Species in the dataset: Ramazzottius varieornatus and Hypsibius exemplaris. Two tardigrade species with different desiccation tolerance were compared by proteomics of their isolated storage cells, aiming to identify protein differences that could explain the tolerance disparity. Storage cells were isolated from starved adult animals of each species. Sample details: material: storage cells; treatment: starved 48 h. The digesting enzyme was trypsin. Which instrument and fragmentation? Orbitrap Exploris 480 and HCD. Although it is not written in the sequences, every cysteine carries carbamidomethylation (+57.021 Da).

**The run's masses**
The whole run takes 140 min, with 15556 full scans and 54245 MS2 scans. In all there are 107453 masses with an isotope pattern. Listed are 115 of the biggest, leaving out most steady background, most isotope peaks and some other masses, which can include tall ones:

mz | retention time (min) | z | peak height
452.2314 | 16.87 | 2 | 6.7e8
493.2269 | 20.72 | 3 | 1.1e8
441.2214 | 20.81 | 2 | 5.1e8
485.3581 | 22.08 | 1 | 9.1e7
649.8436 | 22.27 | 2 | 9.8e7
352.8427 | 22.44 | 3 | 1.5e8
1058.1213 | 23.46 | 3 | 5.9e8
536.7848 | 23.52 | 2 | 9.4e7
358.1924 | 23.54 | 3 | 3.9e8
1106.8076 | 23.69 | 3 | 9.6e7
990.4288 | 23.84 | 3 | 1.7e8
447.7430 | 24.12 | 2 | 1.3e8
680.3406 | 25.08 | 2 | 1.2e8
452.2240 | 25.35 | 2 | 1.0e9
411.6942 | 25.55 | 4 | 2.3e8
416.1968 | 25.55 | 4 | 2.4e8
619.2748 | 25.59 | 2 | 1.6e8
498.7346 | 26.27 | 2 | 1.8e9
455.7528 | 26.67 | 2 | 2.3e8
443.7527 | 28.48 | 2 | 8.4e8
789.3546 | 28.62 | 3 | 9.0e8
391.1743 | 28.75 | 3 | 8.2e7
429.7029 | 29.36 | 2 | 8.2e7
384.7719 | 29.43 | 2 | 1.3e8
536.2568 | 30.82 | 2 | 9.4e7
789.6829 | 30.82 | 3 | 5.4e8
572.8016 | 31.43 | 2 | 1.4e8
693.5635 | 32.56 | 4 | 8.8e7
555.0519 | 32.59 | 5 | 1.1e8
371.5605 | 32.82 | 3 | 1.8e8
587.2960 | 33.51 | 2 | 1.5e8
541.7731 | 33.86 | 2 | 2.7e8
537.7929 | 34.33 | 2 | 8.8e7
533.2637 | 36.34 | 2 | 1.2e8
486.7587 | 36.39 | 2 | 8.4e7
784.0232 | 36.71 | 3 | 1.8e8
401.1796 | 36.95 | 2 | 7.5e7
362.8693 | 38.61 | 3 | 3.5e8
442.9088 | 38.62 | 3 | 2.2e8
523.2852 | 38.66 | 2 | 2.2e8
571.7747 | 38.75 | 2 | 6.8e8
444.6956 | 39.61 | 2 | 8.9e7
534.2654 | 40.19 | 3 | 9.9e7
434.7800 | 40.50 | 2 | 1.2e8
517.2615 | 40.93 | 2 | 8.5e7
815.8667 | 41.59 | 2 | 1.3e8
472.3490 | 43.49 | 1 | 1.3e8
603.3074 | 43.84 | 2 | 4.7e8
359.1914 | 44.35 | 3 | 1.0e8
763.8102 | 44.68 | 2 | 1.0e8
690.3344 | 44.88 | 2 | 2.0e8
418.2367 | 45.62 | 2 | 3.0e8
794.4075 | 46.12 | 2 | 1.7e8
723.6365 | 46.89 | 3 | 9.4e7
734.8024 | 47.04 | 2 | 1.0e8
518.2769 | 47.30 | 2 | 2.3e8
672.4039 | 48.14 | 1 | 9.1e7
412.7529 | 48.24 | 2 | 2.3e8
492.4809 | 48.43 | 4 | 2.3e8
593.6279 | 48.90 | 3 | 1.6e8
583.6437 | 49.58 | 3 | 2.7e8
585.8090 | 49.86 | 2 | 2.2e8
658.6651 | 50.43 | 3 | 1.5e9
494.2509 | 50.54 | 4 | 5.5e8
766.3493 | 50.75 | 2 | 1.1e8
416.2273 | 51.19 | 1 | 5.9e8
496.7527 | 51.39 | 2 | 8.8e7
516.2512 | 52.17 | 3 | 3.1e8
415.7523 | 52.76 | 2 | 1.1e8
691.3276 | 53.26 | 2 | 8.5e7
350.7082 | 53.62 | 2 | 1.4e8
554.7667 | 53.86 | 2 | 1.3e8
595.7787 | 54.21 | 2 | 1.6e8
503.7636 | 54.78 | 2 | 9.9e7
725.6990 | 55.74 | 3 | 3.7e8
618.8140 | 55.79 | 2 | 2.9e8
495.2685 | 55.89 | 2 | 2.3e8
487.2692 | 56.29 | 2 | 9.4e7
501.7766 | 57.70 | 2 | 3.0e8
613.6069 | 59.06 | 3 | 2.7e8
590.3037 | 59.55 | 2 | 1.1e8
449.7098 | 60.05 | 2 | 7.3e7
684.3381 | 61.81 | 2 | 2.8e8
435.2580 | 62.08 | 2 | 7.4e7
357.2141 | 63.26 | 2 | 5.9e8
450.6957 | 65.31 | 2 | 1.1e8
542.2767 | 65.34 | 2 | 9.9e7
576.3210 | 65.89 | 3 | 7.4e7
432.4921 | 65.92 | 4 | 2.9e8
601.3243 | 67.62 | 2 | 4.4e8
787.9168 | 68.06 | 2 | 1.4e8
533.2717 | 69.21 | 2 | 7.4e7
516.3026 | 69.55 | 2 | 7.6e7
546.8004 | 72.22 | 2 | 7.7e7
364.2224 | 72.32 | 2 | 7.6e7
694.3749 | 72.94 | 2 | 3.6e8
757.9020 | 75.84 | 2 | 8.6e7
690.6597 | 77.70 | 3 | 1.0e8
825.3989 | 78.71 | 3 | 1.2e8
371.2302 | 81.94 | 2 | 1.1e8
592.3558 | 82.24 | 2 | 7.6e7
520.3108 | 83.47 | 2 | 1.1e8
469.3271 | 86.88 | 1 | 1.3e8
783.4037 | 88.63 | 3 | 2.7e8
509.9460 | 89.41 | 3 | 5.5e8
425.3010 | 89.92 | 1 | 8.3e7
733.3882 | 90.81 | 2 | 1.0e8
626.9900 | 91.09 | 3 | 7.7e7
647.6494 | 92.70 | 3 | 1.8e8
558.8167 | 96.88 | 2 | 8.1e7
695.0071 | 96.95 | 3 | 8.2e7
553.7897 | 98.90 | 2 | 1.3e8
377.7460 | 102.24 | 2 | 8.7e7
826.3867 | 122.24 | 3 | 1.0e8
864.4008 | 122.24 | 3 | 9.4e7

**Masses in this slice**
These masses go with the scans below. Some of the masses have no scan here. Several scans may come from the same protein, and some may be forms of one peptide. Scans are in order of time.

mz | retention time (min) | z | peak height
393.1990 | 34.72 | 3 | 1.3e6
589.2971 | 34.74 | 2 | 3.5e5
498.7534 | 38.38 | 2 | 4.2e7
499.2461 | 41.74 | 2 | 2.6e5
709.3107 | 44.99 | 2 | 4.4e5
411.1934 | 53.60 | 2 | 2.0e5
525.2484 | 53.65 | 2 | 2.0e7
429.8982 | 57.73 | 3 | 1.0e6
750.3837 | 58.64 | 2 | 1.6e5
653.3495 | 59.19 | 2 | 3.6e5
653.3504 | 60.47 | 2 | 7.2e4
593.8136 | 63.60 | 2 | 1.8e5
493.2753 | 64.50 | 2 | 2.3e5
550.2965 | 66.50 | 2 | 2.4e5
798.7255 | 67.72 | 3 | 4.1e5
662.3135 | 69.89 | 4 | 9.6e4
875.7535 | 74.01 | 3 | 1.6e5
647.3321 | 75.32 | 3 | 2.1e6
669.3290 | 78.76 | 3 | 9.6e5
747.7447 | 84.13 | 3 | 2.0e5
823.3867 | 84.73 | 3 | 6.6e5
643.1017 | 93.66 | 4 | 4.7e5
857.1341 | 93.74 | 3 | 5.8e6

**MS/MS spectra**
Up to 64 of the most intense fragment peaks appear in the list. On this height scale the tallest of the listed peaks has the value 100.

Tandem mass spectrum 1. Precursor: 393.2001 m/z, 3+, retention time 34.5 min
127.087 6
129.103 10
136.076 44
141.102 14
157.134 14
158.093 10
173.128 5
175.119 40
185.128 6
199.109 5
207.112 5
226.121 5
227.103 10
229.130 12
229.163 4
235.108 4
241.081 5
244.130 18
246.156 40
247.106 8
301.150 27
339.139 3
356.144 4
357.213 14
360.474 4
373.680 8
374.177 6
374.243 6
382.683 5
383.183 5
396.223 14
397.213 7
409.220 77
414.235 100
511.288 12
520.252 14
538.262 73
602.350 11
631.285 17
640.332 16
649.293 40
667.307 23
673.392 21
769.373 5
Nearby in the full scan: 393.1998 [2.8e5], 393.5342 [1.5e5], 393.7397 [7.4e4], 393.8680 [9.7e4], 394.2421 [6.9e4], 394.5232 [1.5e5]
Rank 1: KDLGPEEYAR
Certainty: 0.99
What each peak is:
136.08 imm. Y
158.09 y1-17
175.12 y1
199.11 b4-17^2
207.11 internal YA-28
226.12 b2-18
227.10 b2-17
229.13 y2-17
235.11 internal YA
244.13 b2
246.16 y2
356.14 internal PEE
357.21 b3
373.68 y6-18^2
382.68 y6^2
396.22 b4-18
397.21 b4-17
409.22 y3
414.24 b4
511.29 b5
520.25 y4-18
538.26 y4
640.33 b6
649.29 y5-18
667.31 y5
769.37 b7

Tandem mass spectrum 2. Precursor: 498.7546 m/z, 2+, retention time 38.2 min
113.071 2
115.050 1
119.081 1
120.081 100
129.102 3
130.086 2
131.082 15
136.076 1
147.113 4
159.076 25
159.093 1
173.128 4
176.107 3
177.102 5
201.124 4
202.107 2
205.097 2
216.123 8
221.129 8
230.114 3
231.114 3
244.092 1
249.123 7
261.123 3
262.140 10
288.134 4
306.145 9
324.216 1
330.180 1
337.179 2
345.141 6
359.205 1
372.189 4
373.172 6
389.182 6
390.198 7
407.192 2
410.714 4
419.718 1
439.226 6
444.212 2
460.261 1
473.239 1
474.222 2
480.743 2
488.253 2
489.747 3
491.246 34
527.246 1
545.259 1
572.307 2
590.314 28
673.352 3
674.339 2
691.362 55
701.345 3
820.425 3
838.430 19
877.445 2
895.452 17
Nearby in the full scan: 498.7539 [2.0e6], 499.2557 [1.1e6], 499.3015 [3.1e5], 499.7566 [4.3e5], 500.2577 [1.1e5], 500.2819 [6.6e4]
Rank 1: TGFTVTQDK
Certainty: 0.99
What each peak is:
120.08 imm. F
129.10 y1-18
130.09 y1-17
131.08 a2
147.11 y1
159.08 b2
173.13 internal TV-28
177.10 internal GF-28
201.12 internal TV
205.10 internal GF
221.13 internal FT-28
230.11 internal TQ
231.11 internal FT-18
244.09 internal QD
249.12 internal FT
262.14 y2
288.13 b3-18
306.15 b3
337.18 y6-18^2
345.14 internal TQD
372.19 y3-18
373.17 y3-17
389.18 b4-18
390.20 y3
407.19 b4
410.71 y7-18^2
419.72 y7^2
439.23 y8-18^2
444.21 internal VTQD
473.24 y4-18
474.22 y4-17
488.25 b5-18
489.75 precursor-18^2
491.25 y4
572.31 y5-18
590.31 y5
673.35 y6-18
674.34 y6-17
691.36 y6
820.43 y7-18
838.43 y7
877.45 y8-18
895.45 y8

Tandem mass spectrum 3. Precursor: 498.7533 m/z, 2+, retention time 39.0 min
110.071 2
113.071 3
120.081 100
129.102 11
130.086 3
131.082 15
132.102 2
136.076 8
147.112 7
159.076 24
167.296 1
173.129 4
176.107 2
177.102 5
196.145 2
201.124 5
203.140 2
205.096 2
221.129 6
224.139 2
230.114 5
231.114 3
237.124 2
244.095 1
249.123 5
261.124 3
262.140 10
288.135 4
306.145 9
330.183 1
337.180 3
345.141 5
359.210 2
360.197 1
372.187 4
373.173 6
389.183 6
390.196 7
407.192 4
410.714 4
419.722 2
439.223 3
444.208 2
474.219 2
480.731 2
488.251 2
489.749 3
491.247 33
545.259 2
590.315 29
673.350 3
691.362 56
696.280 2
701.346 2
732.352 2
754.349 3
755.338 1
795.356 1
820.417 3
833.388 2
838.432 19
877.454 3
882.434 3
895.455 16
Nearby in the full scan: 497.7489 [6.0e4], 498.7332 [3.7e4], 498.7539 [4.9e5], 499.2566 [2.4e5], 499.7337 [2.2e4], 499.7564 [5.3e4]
The same precursor as scan 2. Recurring here: that scan's y2, y3, y4, y5, y6, y7, y7^2 and y8.
Rank 1: TGFTVTQDK
Certainty: 0.99
What each peak is:
120.08 imm. F
129.10 y1-18
130.09 y1-17
131.08 a2
147.11 y1
159.08 b2
173.13 internal TV-28
177.10 internal GF-28
201.12 internal TV
205.10 internal GF
221.13 internal FT-28
230.11 internal TQ
231.11 internal FT-18
237.12 y4-18^2
244.10 internal QD
249.12 internal FT
262.14 y2
288.14 b3-18
306.15 b3
337.18 y6-18^2
345.14 internal TQD
372.19 y3-18
373.17 y3-17
389.18 b4-18
390.20 y3
407.19 b4
410.71 y7-18^2
419.72 y7^2
439.22 y8-18^2
444.21 internal VTQD
474.22 y4-17
488.25 b5-18
489.75 precursor-18^2
491.25 y4
590.32 y5
673.35 y6-18
691.36 y6
820.42 y7-18
838.43 y7
895.46 y8

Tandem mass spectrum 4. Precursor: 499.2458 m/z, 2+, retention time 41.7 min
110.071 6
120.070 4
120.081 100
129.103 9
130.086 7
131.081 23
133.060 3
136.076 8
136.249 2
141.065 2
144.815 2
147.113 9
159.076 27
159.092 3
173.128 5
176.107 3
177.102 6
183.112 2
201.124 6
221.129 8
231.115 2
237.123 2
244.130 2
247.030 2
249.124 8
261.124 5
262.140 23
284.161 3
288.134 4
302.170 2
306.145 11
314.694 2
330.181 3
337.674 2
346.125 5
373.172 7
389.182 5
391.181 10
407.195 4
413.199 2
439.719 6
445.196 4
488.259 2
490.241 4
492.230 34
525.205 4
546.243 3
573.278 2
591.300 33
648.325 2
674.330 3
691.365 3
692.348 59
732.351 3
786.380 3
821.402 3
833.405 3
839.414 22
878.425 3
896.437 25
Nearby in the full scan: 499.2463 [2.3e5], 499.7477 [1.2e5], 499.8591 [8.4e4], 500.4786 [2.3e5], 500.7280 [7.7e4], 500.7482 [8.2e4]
Rank 1: TGFTVTEDK
Certainty: 0.75
Could also be: TGFTVTQ[Deamidated]DK [0.15]
The evidence is split between these peptides.
What each peak is for the first candidate:
120.08 imm. F
129.10 y1-18
130.09 y1-17
131.08 a2
141.07 b2-18
147.11 y1
159.08 b2
173.13 internal TV-28
183.11 internal TV-18
201.12 internal TV
221.13 internal FT-28
231.12 internal FT-18
244.13 y2-18
249.12 internal FT
262.14 y2
284.16 internal TVT-18
288.13 b3-18
302.17 internal TVT
306.15 b3
337.67 y6-18^2
346.13 internal TED
373.17 y3-18
389.18 b4-18
391.18 y3
407.20 b4
439.72 y8-18^2
445.20 internal VTED
490.24 precursor-18^2
492.23 y4
591.30 y5
674.33 y6-18
692.35 y6
821.40 y7-18
839.41 y7
878.43 y8-18
896.44 y8

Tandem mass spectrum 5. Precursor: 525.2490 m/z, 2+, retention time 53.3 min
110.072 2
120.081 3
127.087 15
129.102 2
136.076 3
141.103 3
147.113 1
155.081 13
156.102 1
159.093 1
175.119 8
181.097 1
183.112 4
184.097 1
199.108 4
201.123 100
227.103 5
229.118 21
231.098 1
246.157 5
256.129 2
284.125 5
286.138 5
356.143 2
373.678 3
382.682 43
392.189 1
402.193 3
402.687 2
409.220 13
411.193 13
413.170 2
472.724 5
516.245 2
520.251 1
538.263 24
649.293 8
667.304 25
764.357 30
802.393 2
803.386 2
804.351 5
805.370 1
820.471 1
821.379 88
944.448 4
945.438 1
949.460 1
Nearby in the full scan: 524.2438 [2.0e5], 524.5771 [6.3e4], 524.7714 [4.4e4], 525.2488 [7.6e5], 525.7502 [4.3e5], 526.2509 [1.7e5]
Relative to scan 1, the neutral mass is about 128.10 Da lighter. The peaks in common include scan 1's y1, y2, y3, y4, y5 and y6^2. Shifted by that mass: that scan's b3 to 229.12 (b2 here), b4 to 286.14 (b3 here).
Rank 1: DLGPEEYAR
Certainty: 0.99
What each peak is:
127.09 internal GP-28
136.08 imm. Y
155.08 internal GP
175.12 y1
199.11 internal PE-28
201.12 a2
227.10 internal PE
229.12 b2
246.16 y2
284.13 internal GPE
286.14 b3
356.14 internal PEE
373.68 y6-18^2
382.68 y6^2
392.19 y3-17
409.22 y3
411.19 y7^2
413.17 internal GPEE
516.25 precursor-18^2
520.25 y4-18
538.26 y4
649.29 y5-18
667.30 y5
764.36 y6
821.38 y7

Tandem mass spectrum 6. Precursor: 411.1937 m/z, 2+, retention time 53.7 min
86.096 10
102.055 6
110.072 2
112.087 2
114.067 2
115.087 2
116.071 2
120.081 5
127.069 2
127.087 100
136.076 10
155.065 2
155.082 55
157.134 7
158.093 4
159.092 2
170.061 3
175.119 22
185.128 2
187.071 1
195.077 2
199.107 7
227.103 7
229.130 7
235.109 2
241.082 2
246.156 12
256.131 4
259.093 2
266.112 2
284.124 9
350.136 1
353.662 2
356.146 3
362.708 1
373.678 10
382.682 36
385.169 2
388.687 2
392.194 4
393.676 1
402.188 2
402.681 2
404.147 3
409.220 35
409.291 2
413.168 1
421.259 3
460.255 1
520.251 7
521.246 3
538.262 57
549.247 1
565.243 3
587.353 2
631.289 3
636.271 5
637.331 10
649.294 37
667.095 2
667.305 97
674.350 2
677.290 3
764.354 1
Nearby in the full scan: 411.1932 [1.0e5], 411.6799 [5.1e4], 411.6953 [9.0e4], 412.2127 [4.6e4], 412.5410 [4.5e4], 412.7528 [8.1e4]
Compared with scan 5, this peptide measures about 228.11 Da lighter. Recurring here: that scan's y1, y2, y3, y4, y5, y6 and y6^2.
Rank 1: GPEEYAR
Certainty: 0.99
What each peak is:
102.06 imm. E
112.09 imm. R-17
127.09 a2
136.08 imm. Y
155.08 b2
158.09 y1-17
175.12 y1
199.11 internal PE-28
227.10 internal PE
229.13 y2-17
235.11 internal YA
241.08 internal EE-18
246.16 y2
256.13 a3
259.09 internal EE
266.11 b3-18
284.12 b3
356.15 internal PEE
373.68 y6-18^2
382.68 y6^2
385.17 a4
392.19 y3-17
402.19 precursor-18^2
402.68 precursor-17^2
409.22 y3
413.17 b4
520.25 y4-18
538.26 y4
649.29 y5-18
667.31 y5
764.35 y6

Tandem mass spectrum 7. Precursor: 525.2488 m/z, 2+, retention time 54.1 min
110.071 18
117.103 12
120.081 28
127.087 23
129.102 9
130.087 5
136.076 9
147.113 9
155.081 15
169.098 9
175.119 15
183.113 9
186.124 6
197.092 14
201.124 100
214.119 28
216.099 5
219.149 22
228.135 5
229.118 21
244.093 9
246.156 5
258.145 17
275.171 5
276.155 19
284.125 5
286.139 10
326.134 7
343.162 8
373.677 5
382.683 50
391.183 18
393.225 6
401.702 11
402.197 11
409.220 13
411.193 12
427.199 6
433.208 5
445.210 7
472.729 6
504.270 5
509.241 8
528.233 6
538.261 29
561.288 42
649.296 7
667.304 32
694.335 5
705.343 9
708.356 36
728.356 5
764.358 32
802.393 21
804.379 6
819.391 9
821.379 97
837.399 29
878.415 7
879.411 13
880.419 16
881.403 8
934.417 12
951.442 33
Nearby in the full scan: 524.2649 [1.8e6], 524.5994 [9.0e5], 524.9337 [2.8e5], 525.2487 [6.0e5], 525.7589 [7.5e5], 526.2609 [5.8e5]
Same precursor as scan 5. Shared peaks include scan 5's y2, y3, y4, y5, y6, y6^2, y7 and y7^2.
Rank 1: DLGPEEYAR
Certainty: 0.99
What each peak is:
127.09 internal GP-28
136.08 imm. Y
155.08 internal GP
175.12 y1
201.12 a2
229.12 b2
246.16 y2
258.15 a3
284.13 internal GPE
286.14 b3
373.68 y6-18^2
382.68 y6^2
409.22 y3
411.19 y7^2
538.26 y4
649.30 y5-18
667.30 y5
764.36 y6
821.38 y7
Probable second peptide in the scan: VNEFGIDEK [z=2] - y1 147.11, b2 214.12, y2 276.16, b3 343.16, y3 391.18, y4 504.27, y5 561.29, y6 708.36, y7 837.40, y8 951.44

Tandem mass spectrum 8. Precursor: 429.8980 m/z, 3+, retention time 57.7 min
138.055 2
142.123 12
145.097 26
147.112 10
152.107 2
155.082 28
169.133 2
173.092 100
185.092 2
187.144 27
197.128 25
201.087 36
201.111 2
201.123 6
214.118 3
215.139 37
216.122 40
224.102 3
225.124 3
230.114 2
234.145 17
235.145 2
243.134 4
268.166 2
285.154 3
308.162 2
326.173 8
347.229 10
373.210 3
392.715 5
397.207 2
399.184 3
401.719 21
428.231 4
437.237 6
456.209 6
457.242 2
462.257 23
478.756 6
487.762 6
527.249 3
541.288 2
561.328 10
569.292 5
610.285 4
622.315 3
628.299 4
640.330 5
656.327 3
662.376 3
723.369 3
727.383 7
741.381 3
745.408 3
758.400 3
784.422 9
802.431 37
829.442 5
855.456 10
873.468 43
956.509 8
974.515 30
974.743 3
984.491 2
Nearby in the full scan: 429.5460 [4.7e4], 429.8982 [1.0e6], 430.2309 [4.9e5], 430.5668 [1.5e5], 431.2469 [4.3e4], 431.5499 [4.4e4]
Rank 1: AEITAGT[Dehydrated]TVDLSK
Certainty: 0.80
Could also be: AEITAGTT[Dehydrated]VDLSK [0.05]
The fragments leave the site open.
What each peak is for the first candidate:
147.11 y1
173.09 a2
185.09 internal T[Dehydrated]T
187.14 internal IT-28
197.13 internal IT-18
201.09 b2
201.12 internal TV
215.14 internal IT
225.12 internal EI-18
230.11 internal TAG
234.15 y2
243.13 internal EI
347.23 y3
373.21 y7^2
392.72 y8-18^2
397.21 b4-18
401.72 y8^2
428.23 y9-18^2
437.24 y9^2
462.26 y4
478.76 y10-18^2
487.76 y10^2
561.33 y5
662.38 y6
745.41 y7
784.42 y8-18
802.43 y8
855.46 y9-18
873.47 y9
956.51 y10-18
974.52 y10

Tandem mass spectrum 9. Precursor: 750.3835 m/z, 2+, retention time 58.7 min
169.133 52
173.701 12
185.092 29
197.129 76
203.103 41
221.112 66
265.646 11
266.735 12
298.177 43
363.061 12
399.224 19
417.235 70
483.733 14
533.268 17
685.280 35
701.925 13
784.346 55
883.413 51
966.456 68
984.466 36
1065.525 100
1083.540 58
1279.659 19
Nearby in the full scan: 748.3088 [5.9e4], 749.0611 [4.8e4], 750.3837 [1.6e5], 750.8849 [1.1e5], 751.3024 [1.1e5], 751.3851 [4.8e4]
Rank 1: TESETHVVTVPVTT
Certainty: 0.90
What each peak is:
169.13 internal VP-28
197.13 internal VP
203.10 a2
221.11 y2
298.18 internal TVP
399.22 y4-18
417.24 y4
483.73 b9-18^2
533.27 b10-18^2
685.28 b6
784.35 b7
883.41 b8
966.46 b9-18
984.47 b9
1065.53 b10-18
1083.54 b10
1279.66 b12

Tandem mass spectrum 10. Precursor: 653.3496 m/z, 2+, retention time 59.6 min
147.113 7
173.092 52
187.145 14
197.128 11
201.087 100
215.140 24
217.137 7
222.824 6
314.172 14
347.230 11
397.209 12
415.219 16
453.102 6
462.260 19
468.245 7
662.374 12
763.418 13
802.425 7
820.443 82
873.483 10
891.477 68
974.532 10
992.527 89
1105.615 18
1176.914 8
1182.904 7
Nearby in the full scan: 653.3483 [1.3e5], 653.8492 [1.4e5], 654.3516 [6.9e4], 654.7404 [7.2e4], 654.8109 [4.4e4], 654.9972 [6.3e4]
Rank 1: AEITAGTTVDLSK
Certainty: 0.99
What each peak is:
147.11 y1
173.09 a2
187.15 internal IT-28
197.13 internal IT-18
201.09 b2
215.14 internal IT
314.17 b3
347.23 y3
397.21 b4-18
415.22 b4
462.26 y4
468.25 b5-18
662.37 y6
763.42 y7
802.43 y8-18
820.44 y8
891.48 y9
992.53 y10
1105.62 y11

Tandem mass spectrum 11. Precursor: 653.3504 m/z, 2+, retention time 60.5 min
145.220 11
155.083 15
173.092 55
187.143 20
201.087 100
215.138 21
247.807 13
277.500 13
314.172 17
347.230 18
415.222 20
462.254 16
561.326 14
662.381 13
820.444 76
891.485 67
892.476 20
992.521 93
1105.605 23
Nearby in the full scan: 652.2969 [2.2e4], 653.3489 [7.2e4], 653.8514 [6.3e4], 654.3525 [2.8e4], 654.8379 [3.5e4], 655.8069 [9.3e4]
The same precursor as scan 10. The peaks in common include scan 10's b4, y3, y4, y6, y8, y9, y10 and y11.
Rank 1: AEITAGTTVDLSK
Certainty: 0.99
What each peak is:
173.09 a2
187.14 internal IT-28
201.09 b2
215.14 internal IT
314.17 b3
347.23 y3
415.22 b4
462.25 y4
561.33 y5
662.38 y6
820.44 y8
891.49 y9
992.52 y10
1105.61 y11

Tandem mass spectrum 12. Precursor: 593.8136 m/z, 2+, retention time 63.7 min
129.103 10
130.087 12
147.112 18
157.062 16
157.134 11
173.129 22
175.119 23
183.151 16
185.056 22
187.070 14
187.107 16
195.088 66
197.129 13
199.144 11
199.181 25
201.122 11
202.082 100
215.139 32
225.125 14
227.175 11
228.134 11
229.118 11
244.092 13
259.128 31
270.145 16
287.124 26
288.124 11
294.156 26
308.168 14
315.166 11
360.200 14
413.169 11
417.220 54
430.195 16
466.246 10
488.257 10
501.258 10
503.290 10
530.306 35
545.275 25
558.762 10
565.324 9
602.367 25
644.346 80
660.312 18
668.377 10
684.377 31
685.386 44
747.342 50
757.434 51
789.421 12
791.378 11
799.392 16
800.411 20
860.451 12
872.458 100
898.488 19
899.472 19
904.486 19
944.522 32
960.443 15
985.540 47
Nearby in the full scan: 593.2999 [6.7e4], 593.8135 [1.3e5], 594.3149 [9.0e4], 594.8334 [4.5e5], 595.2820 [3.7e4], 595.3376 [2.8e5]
Rank 1: SNLDLNLGGGAR
Certainty: 0.99
What each peak is:
175.12 y1
185.06 b2-17
202.08 b2
228.13 internal LGG
315.17 b3
360.20 y4
413.17 b4-17
417.22 y5
430.20 b4
530.31 y6
644.35 y7
757.43 y8
872.46 y9
985.54 y10

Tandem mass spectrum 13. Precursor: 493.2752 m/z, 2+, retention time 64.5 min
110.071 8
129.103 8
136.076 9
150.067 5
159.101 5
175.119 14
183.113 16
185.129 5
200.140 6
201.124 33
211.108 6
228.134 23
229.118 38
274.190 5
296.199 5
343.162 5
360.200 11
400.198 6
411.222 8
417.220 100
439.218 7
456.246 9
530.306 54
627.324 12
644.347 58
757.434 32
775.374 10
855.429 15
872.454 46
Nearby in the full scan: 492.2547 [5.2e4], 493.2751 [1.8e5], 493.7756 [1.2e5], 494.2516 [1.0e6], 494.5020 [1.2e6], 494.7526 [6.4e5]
Relative to scan 12, this peptide measures about 201.08 Da lighter. The peaks in common include scan 12's y1, y4, y5, y6, y7, y8 and y9. Moved by the same mass: that scan's b4 to 229.12 (b2 here).
Rank 1: LDLNLGGGAR
Certainty: 0.99
What each peak is:
175.12 y1
200.14 internal LN-28
201.12 a2
211.11 b2-18
228.13 internal LN
229.12 b2
343.16 internal DLN
360.20 y4
400.20 y5-17
417.22 y5
439.22 b4-17
456.25 b4
530.31 y6
627.32 y7-17
644.35 y7
757.43 y8
855.43 y9-17
872.45 y9

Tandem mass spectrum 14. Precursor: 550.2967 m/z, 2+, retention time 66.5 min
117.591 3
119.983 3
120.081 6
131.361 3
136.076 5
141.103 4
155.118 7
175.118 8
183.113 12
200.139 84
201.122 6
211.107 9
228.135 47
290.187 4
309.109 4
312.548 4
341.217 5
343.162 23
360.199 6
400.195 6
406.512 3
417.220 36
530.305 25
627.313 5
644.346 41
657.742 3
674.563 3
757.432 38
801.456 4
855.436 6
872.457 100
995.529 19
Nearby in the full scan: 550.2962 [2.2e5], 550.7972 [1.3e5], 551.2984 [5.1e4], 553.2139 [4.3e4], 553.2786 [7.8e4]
Against scan 12, this peptide measures about 87.03 Da lighter. Recurring here: that scan's y1, y4, y5, y6, y7, y8 and y9. Moved by the same mass: that scan's b3 to 228.14 (b2 here), b4 to 343.16 (b3 here).
Rank 1: NLDLNLGGGAR
Certainty: 0.99
What each peak is:
175.12 y1
200.14 a2
211.11 b2-17
228.14 b2
341.22 internal LNL
343.16 b3
360.20 y4
400.20 y5-17
417.22 y5
530.31 y6
644.35 y7
757.43 y8
855.44 y9-17
872.46 y9

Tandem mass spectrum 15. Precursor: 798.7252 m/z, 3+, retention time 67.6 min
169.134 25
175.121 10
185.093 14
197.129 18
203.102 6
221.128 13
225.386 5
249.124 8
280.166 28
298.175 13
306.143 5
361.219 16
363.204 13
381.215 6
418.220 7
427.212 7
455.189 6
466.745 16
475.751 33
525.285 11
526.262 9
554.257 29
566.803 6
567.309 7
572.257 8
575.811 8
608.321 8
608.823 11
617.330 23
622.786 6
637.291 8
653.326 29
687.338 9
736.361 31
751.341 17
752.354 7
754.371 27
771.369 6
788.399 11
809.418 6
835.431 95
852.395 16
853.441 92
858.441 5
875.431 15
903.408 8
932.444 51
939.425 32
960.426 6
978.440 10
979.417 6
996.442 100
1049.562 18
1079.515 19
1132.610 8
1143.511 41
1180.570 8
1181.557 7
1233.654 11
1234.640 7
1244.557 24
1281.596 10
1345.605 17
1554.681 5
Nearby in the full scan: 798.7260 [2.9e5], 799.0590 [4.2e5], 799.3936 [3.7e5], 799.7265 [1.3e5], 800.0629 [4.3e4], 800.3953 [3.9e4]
Rank 1: SETHVVTVPVTTFGSTNM[Oxidation]ESVR
Certainty: 0.99
What each peak is:
169.13 internal VP-28
175.12 y1
185.09 internal TT-18
197.13 internal VP
203.10 internal TT
221.13 internal TF-28
249.12 internal TF
280.17 internal TVP-18
298.18 internal TVP
306.14 internal TFG
361.22 y3
418.22 b8-18^2
455.19 b4
466.75 b9-18^2
475.75 b9^2
525.29 b10^2
526.26 a5
554.26 b5
566.80 b11-18^2
567.31 b11-18^2 13C
572.26 y10^2
575.81 b11^2
617.33 b12-18^2
622.79 y11^2
653.33 b6
687.34 y6-64
736.36 b7-18
751.34 y6
754.37 b7
771.37 y14^2
835.43 b8-18
852.40 y7
853.44 b8
932.44 y9-64
939.43 y8
978.44 y9-18
979.42 y9-17
996.44 y9
1049.56 b10
1079.52 y10-64
1132.61 b11-18
1143.51 y10
1233.65 b12-18
1244.56 y11
1345.61 y12

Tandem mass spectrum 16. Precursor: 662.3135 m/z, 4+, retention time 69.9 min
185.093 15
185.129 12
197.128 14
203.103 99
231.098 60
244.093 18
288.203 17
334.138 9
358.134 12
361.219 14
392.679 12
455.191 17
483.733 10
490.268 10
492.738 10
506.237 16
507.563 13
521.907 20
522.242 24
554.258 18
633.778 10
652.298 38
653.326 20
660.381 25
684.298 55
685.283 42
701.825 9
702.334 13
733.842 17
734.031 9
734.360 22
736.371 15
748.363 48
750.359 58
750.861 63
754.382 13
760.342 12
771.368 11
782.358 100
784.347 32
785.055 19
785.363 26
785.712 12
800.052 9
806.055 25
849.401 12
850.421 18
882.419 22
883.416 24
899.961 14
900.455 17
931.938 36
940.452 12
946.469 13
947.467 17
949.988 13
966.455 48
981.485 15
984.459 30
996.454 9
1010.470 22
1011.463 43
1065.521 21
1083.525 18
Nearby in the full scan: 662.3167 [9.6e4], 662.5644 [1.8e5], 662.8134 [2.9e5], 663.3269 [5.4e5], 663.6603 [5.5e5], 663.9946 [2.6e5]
Rank 1: unassigned

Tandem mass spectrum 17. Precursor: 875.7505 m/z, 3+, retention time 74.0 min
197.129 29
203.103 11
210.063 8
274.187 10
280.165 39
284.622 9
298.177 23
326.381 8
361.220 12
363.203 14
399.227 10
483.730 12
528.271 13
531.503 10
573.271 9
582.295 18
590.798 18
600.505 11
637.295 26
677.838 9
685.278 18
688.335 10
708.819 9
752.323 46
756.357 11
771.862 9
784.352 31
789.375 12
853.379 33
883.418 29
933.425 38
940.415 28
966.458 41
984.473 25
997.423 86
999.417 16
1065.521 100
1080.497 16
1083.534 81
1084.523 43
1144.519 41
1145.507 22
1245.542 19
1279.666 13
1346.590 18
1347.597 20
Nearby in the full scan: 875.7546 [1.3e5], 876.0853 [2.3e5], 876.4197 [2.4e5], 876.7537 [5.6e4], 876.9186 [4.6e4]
Compared with scan 9, this peptide measures about 1125.48 Da heavier. Recurring here: scan 9's b6, b7, b8, b9, b10 and b12. Moved by the same mass: that scan's y2 to 1346.59 (y12 here).
Rank 1: TESETHVVTVPVTTFGSTN[Deamidated]M[Oxidation]ESVR
Certainty: 0.99
What each peak is:
197.13 internal VP
203.10 a2
274.19 y2
280.17 internal TVP-18
298.18 internal TVP
361.22 y3
399.23 internal PVTT
483.73 b9-18^2
590.80 b11^2
637.30 y5
685.28 b6
752.32 y6
756.36 a7
771.86 y14^2
784.35 b7
789.38 y7-64
853.38 y7
883.42 b8
933.43 y9-64
940.42 y8
966.46 b9-18
984.47 b9
997.42 y9
1065.52 b10-18
1080.50 y10-64
1083.53 b10
1245.54 y11
1279.67 b12
1346.59 y12
1347.60 y12 13C

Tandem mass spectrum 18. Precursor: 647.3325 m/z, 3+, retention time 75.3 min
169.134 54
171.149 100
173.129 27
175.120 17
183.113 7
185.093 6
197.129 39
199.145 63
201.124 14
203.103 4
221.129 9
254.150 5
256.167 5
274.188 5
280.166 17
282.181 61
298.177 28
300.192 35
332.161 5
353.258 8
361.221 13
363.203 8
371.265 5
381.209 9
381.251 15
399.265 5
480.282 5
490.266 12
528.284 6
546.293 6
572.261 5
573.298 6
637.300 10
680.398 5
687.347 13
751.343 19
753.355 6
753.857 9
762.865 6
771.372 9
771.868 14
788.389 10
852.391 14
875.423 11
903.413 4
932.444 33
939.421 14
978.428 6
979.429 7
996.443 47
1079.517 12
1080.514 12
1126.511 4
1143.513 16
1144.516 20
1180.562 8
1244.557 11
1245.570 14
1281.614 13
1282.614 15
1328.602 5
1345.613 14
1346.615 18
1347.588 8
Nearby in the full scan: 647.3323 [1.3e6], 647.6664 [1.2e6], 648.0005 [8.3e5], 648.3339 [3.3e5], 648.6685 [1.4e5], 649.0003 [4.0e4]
Compared with scan 15, this peptide measures about 454.18 Da lighter. Shared peaks include scan 15's y7, y8, y9, y10, y10^2, y11, y12 and y14^2. Moved by the same mass: that scan's b6 to 199.15 (b2 here), b7 to 300.19 (b3 here), b8 to 399.27 (b4 here).
Rank 1: VVTVPVTTFGSTNM[Oxidation]ESVR
Certainty: 0.99
What each peak is:
169.13 internal VP-28
171.15 a2
173.13 internal VT-28
175.12 y1
183.11 internal VT-18
185.09 internal TT-18
197.13 internal VP
199.15 b2
201.12 internal VT
203.10 internal TT
274.19 y2
280.17 internal TVP-18
282.18 b3-18
298.18 internal TVP
300.19 b3
361.22 y3
371.27 a4
381.25 b4-18
399.27 b4
490.27 y4
546.29 internal PVTTF
572.26 y10^2
573.30 y5-64
637.30 y5
687.35 y6-64
751.34 y6
762.87 y14-17^2
771.37 y14^2
771.87 y14^2 13C
788.39 y7-64
852.39 y7
875.42 y8-64
932.44 y9-64
939.42 y8
978.43 y9-18
979.43 y9-17
996.44 y9
1079.52 y10-64
1080.51 y10-64 13C
1143.51 y10
1144.52 y10 13C
1180.56 y11-64
1244.56 y11
1245.57 y11 13C
1281.61 y12-64
1282.61 y12-64 13C
1345.61 y12
1346.62 y12 13C

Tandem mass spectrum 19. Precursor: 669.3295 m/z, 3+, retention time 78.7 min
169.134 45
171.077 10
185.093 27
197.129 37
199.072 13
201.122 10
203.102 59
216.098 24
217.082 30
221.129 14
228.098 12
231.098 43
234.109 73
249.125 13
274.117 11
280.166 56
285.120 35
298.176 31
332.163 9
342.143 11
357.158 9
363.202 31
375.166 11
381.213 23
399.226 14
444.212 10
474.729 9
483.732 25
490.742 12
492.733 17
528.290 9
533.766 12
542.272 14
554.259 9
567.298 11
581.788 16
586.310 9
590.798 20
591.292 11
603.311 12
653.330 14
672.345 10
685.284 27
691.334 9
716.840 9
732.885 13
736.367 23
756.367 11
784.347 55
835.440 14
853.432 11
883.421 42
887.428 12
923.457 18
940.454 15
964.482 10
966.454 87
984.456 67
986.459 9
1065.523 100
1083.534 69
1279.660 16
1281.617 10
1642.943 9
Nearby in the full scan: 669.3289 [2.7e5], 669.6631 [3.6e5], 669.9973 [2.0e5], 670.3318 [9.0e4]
Compared with scan 9, the neutral mass is about 506.21 Da heavier. Shared peaks include that scan's b6, b7, b8, b9, b10 and b12. Moved by the same mass: scan 9's y4 to 923.46 (y9 here).
Rank 1: TESETHVVTVPVTTFGSTN
Certainty: 0.99
What each peak is:
169.13 internal VP-28
197.13 internal VP
201.12 internal VT
203.10 a2
216.10 y2-18
217.08 y2-17
221.13 internal TF-28
231.10 b2
234.11 y2
249.13 internal TF
280.17 internal TVP-18
298.18 internal TVP
399.23 internal PVTT
483.73 b9-18^2
492.73 b9^2
542.27 b10^2
581.79 b11-18^2
590.80 b11^2
685.28 b6
784.35 b7
883.42 b8
923.46 y9
966.45 b9-18
984.46 b9
1065.52 b10-18
1083.53 b10
1279.66 b12

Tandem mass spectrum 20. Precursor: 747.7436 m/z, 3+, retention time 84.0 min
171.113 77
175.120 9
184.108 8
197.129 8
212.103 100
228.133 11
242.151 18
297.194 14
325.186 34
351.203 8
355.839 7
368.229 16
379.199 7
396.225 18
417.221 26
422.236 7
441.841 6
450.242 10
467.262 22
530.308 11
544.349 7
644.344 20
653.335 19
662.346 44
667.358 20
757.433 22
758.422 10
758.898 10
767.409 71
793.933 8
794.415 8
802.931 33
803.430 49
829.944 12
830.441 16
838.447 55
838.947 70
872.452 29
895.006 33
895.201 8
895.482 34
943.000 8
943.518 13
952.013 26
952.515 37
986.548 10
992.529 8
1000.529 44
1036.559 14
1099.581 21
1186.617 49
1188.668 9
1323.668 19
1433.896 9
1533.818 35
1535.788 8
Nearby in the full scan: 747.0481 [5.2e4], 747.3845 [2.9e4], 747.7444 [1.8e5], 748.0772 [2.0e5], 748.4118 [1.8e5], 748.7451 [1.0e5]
Relative to scan 12, this peptide measures about 1054.60 Da heavier. The peaks in common include scan 12's y1, y5, y6, y7, y8 and y9.
Rank 1: VAAPNIAAPIHSNLDLNLGGGAR
Certainty: 0.99
What each peak is:
171.11 b2
175.12 y1
184.11 internal PN-28
212.10 internal PN
228.13 internal NI
242.15 b3
325.19 internal PNI
396.23 internal APNI
417.22 y5
467.26 internal PNIAA
530.31 y6
644.34 y7
653.34 y13-18^2
662.35 y13^2
667.36 y20^3
757.43 y8
758.90 y15-17^2
767.41 y15^2
793.93 y16-18^2
794.42 y16-17^2
802.93 y16^2
803.43 y16^2 13C
829.94 y17-17^2
830.44 y17-17^2 13C
838.45 y17^2
838.95 y17^2 13C
872.45 y9
895.01 y18^2
943.00 y19-18^2
952.01 y19^2
952.52 y19^2 13C
1000.53 y20^2
1099.58 y11
1186.62 y12
1323.67 y13
1533.82 y15

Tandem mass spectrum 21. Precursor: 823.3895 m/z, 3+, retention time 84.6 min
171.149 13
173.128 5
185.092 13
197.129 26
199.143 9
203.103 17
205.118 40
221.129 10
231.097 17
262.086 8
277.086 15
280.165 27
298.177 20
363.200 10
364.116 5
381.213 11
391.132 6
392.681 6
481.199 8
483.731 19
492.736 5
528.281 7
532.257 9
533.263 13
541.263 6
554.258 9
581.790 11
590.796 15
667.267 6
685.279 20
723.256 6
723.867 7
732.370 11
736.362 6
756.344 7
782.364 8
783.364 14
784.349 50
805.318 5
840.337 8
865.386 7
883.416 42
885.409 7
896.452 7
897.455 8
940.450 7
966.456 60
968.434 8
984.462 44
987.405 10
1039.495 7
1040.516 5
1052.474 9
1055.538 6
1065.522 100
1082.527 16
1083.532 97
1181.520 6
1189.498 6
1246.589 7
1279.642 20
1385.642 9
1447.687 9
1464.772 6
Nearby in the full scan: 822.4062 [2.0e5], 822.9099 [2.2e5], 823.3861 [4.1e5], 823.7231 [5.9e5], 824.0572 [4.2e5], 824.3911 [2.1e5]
Compared with scan 17, this peptide measures about 157.08 Da lighter. Shared peaks include scan 17's b6, b7, b8, b9, b10, b11^2 and b12. Moved by the same mass: that scan's y9 to 840.34 (y8 here), y12 to 1189.50 (y11 here).
Rank 1: TESETHVVTVPVTTFGSTNM[Oxidation]ESV
Certainty: 0.99
What each peak is:
171.15 internal VV-28
197.13 internal VP
199.14 internal VV
203.10 a2
205.12 y2
231.10 b2
262.09 internal NM[Oxidation]
277.09 internal M[Oxidation]E
280.17 internal TVP-18
298.18 internal TVP
364.12 internal M[Oxidation]ES
392.68 b7^2
481.20 y4
483.73 b9-18^2
492.74 b9^2
533.26 b10-18^2
581.79 b11-18^2
590.80 b11^2
667.27 b6-18
685.28 b6
732.37 b14-18^2
784.35 b7
840.34 y8
883.42 b8
966.46 b9-18
984.46 b9
987.41 y9
1055.54 a10
1065.52 b10-18
1083.53 b10
1189.50 y11
1279.64 b12
1385.64 y13

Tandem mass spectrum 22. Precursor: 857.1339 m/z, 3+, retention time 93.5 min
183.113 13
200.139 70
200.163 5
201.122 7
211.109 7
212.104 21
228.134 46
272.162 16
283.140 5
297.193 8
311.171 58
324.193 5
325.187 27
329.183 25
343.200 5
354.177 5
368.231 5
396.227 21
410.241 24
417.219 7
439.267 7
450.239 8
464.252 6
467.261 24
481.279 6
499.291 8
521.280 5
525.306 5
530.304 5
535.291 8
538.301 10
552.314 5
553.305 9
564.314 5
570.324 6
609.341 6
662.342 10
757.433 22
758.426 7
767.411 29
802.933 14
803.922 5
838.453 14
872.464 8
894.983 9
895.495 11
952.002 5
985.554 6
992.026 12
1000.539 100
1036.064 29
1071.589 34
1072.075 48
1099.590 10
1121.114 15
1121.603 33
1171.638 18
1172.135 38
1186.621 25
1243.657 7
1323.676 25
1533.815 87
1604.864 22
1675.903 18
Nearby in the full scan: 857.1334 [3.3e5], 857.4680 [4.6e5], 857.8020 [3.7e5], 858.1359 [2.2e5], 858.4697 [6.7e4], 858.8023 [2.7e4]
Relative to scan 20, the neutral mass is about 328.17 Da heavier. The peaks in common include scan 20's y13, y13^2, y15, y15^2, y16^2, y17^2, y19^2 and y20^2. Shifted by that mass: that scan's b2 to 499.29 (b5 here), b3 to 570.32 (b6 here).
Rank 1: NLTVAAPNIAAPIHSNLDLNLGGGAR
Certainty: 0.99
What each peak is:
183.11 internal TV-18
200.14 a2
201.12 internal TV
211.11 b2-17
212.10 internal PN
228.13 b2
272.16 internal TVA
283.14 internal APN
311.17 b3-18
325.19 internal PNI
329.18 b3
343.20 internal TVAA
354.18 internal AAPN
396.23 internal APNI
410.24 b4-18
417.22 y5
467.26 internal PNIAA
481.28 b5-18
499.29 b5
530.30 y6
552.31 b6-18
553.31 b6-17
564.31 internal PNIAAP
570.32 b6
662.34 y13^2
757.43 y8
767.41 y15^2
802.93 y16^2
838.45 y17^2
872.46 y9
894.98 y18^2
952.00 y19^2
985.55 y10
992.03 y20-17^2
1000.54 y20^2
1036.06 y21^2
1071.59 y22^2
1099.59 y11
1121.11 y23^2
1171.64 y24^2
1172.14 y24^2 13C
1186.62 y12
1323.68 y13
1533.82 y15
1604.86 y16
1675.90 y17

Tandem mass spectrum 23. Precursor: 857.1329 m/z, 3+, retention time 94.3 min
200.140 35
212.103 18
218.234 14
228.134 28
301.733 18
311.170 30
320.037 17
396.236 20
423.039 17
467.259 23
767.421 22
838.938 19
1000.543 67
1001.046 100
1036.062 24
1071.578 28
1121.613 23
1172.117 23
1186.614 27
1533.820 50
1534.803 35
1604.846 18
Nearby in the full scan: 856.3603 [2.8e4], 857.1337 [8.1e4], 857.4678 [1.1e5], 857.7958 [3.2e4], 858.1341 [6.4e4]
The same precursor as scan 22. Shared peaks include that scan's b2, y12, y15, y15^2, y16, y20^2, y21^2 and y22^2.
Rank 1: NLTVAAPNIAAPIHSNLDLNLGGGAR
Certainty: 0.90
What each peak is:
200.14 a2
212.10 internal PN
228.13 b2
311.17 b3-18
767.42 y15^2
1000.54 y20^2
1001.05 y20^2 13C
1036.06 y21^2
1071.58 y22^2
1186.61 y12
1533.82 y15
1604.85 y16

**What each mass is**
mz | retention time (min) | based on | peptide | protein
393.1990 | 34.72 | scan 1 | KDLGPEEYAR | CAHS3
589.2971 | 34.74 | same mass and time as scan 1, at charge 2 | KDLGPEEYAR | CAHS3
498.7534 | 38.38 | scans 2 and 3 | TGFTVTQDK | CAHS3
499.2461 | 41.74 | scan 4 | TGFTVTEDK (uncertain) | -
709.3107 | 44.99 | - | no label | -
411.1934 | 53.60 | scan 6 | GPEEYAR | CAHS3
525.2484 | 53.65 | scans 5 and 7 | DLGPEEYAR | CAHS3
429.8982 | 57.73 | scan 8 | AEITAGT[Dehydrated]TVDLSK (site uncertain) | CAHS3
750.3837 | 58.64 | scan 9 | TESETHVVTVPVTT | CAHS3
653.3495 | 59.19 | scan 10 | AEITAGTTVDLSK | CAHS3
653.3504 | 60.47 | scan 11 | AEITAGTTVDLSK | CAHS3
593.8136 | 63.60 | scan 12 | SNLDLNLGGGAR | CAHS3
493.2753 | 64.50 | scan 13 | LDLNLGGGAR | CAHS3
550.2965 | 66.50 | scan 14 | NLDLNLGGGAR | CAHS3
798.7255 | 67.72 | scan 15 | SETHVVTVPVTTFGSTNM[Oxidation]ESVR | CAHS3
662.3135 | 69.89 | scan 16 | no label | -
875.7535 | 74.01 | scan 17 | TESETHVVTVPVTTFGSTN[Deamidated]M[Oxidation]ESVR | CAHS3
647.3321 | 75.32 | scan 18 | VVTVPVTTFGSTNM[Oxidation]ESVR | CAHS3
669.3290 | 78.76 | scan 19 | TESETHVVTVPVTTFGSTN | CAHS3
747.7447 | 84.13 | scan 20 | VAAPNIAAPIHSNLDLNLGGGAR | CAHS3
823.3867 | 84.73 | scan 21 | TESETHVVTVPVTTFGSTNM[Oxidation]ESV | CAHS3
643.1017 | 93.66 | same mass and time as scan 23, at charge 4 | NLTVAAPNIAAPIHSNLDLNLGGGAR | CAHS3
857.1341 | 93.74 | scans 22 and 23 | NLTVAAPNIAAPIHSNLDLNLGGGAR | CAHS3

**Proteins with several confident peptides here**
- Scans 1, 2, 3, 5, 6, 7, 8, 9, 10, 11, 12, 13, 14, 15, 17, 18, 19, 20, 21, 22 and 23: 16 peptides of Cytosolic-abundant heat soluble protein 3 (CAHS3, J7M3T1). These scans cover residues 77-148 and 152-161 of its 303 residues.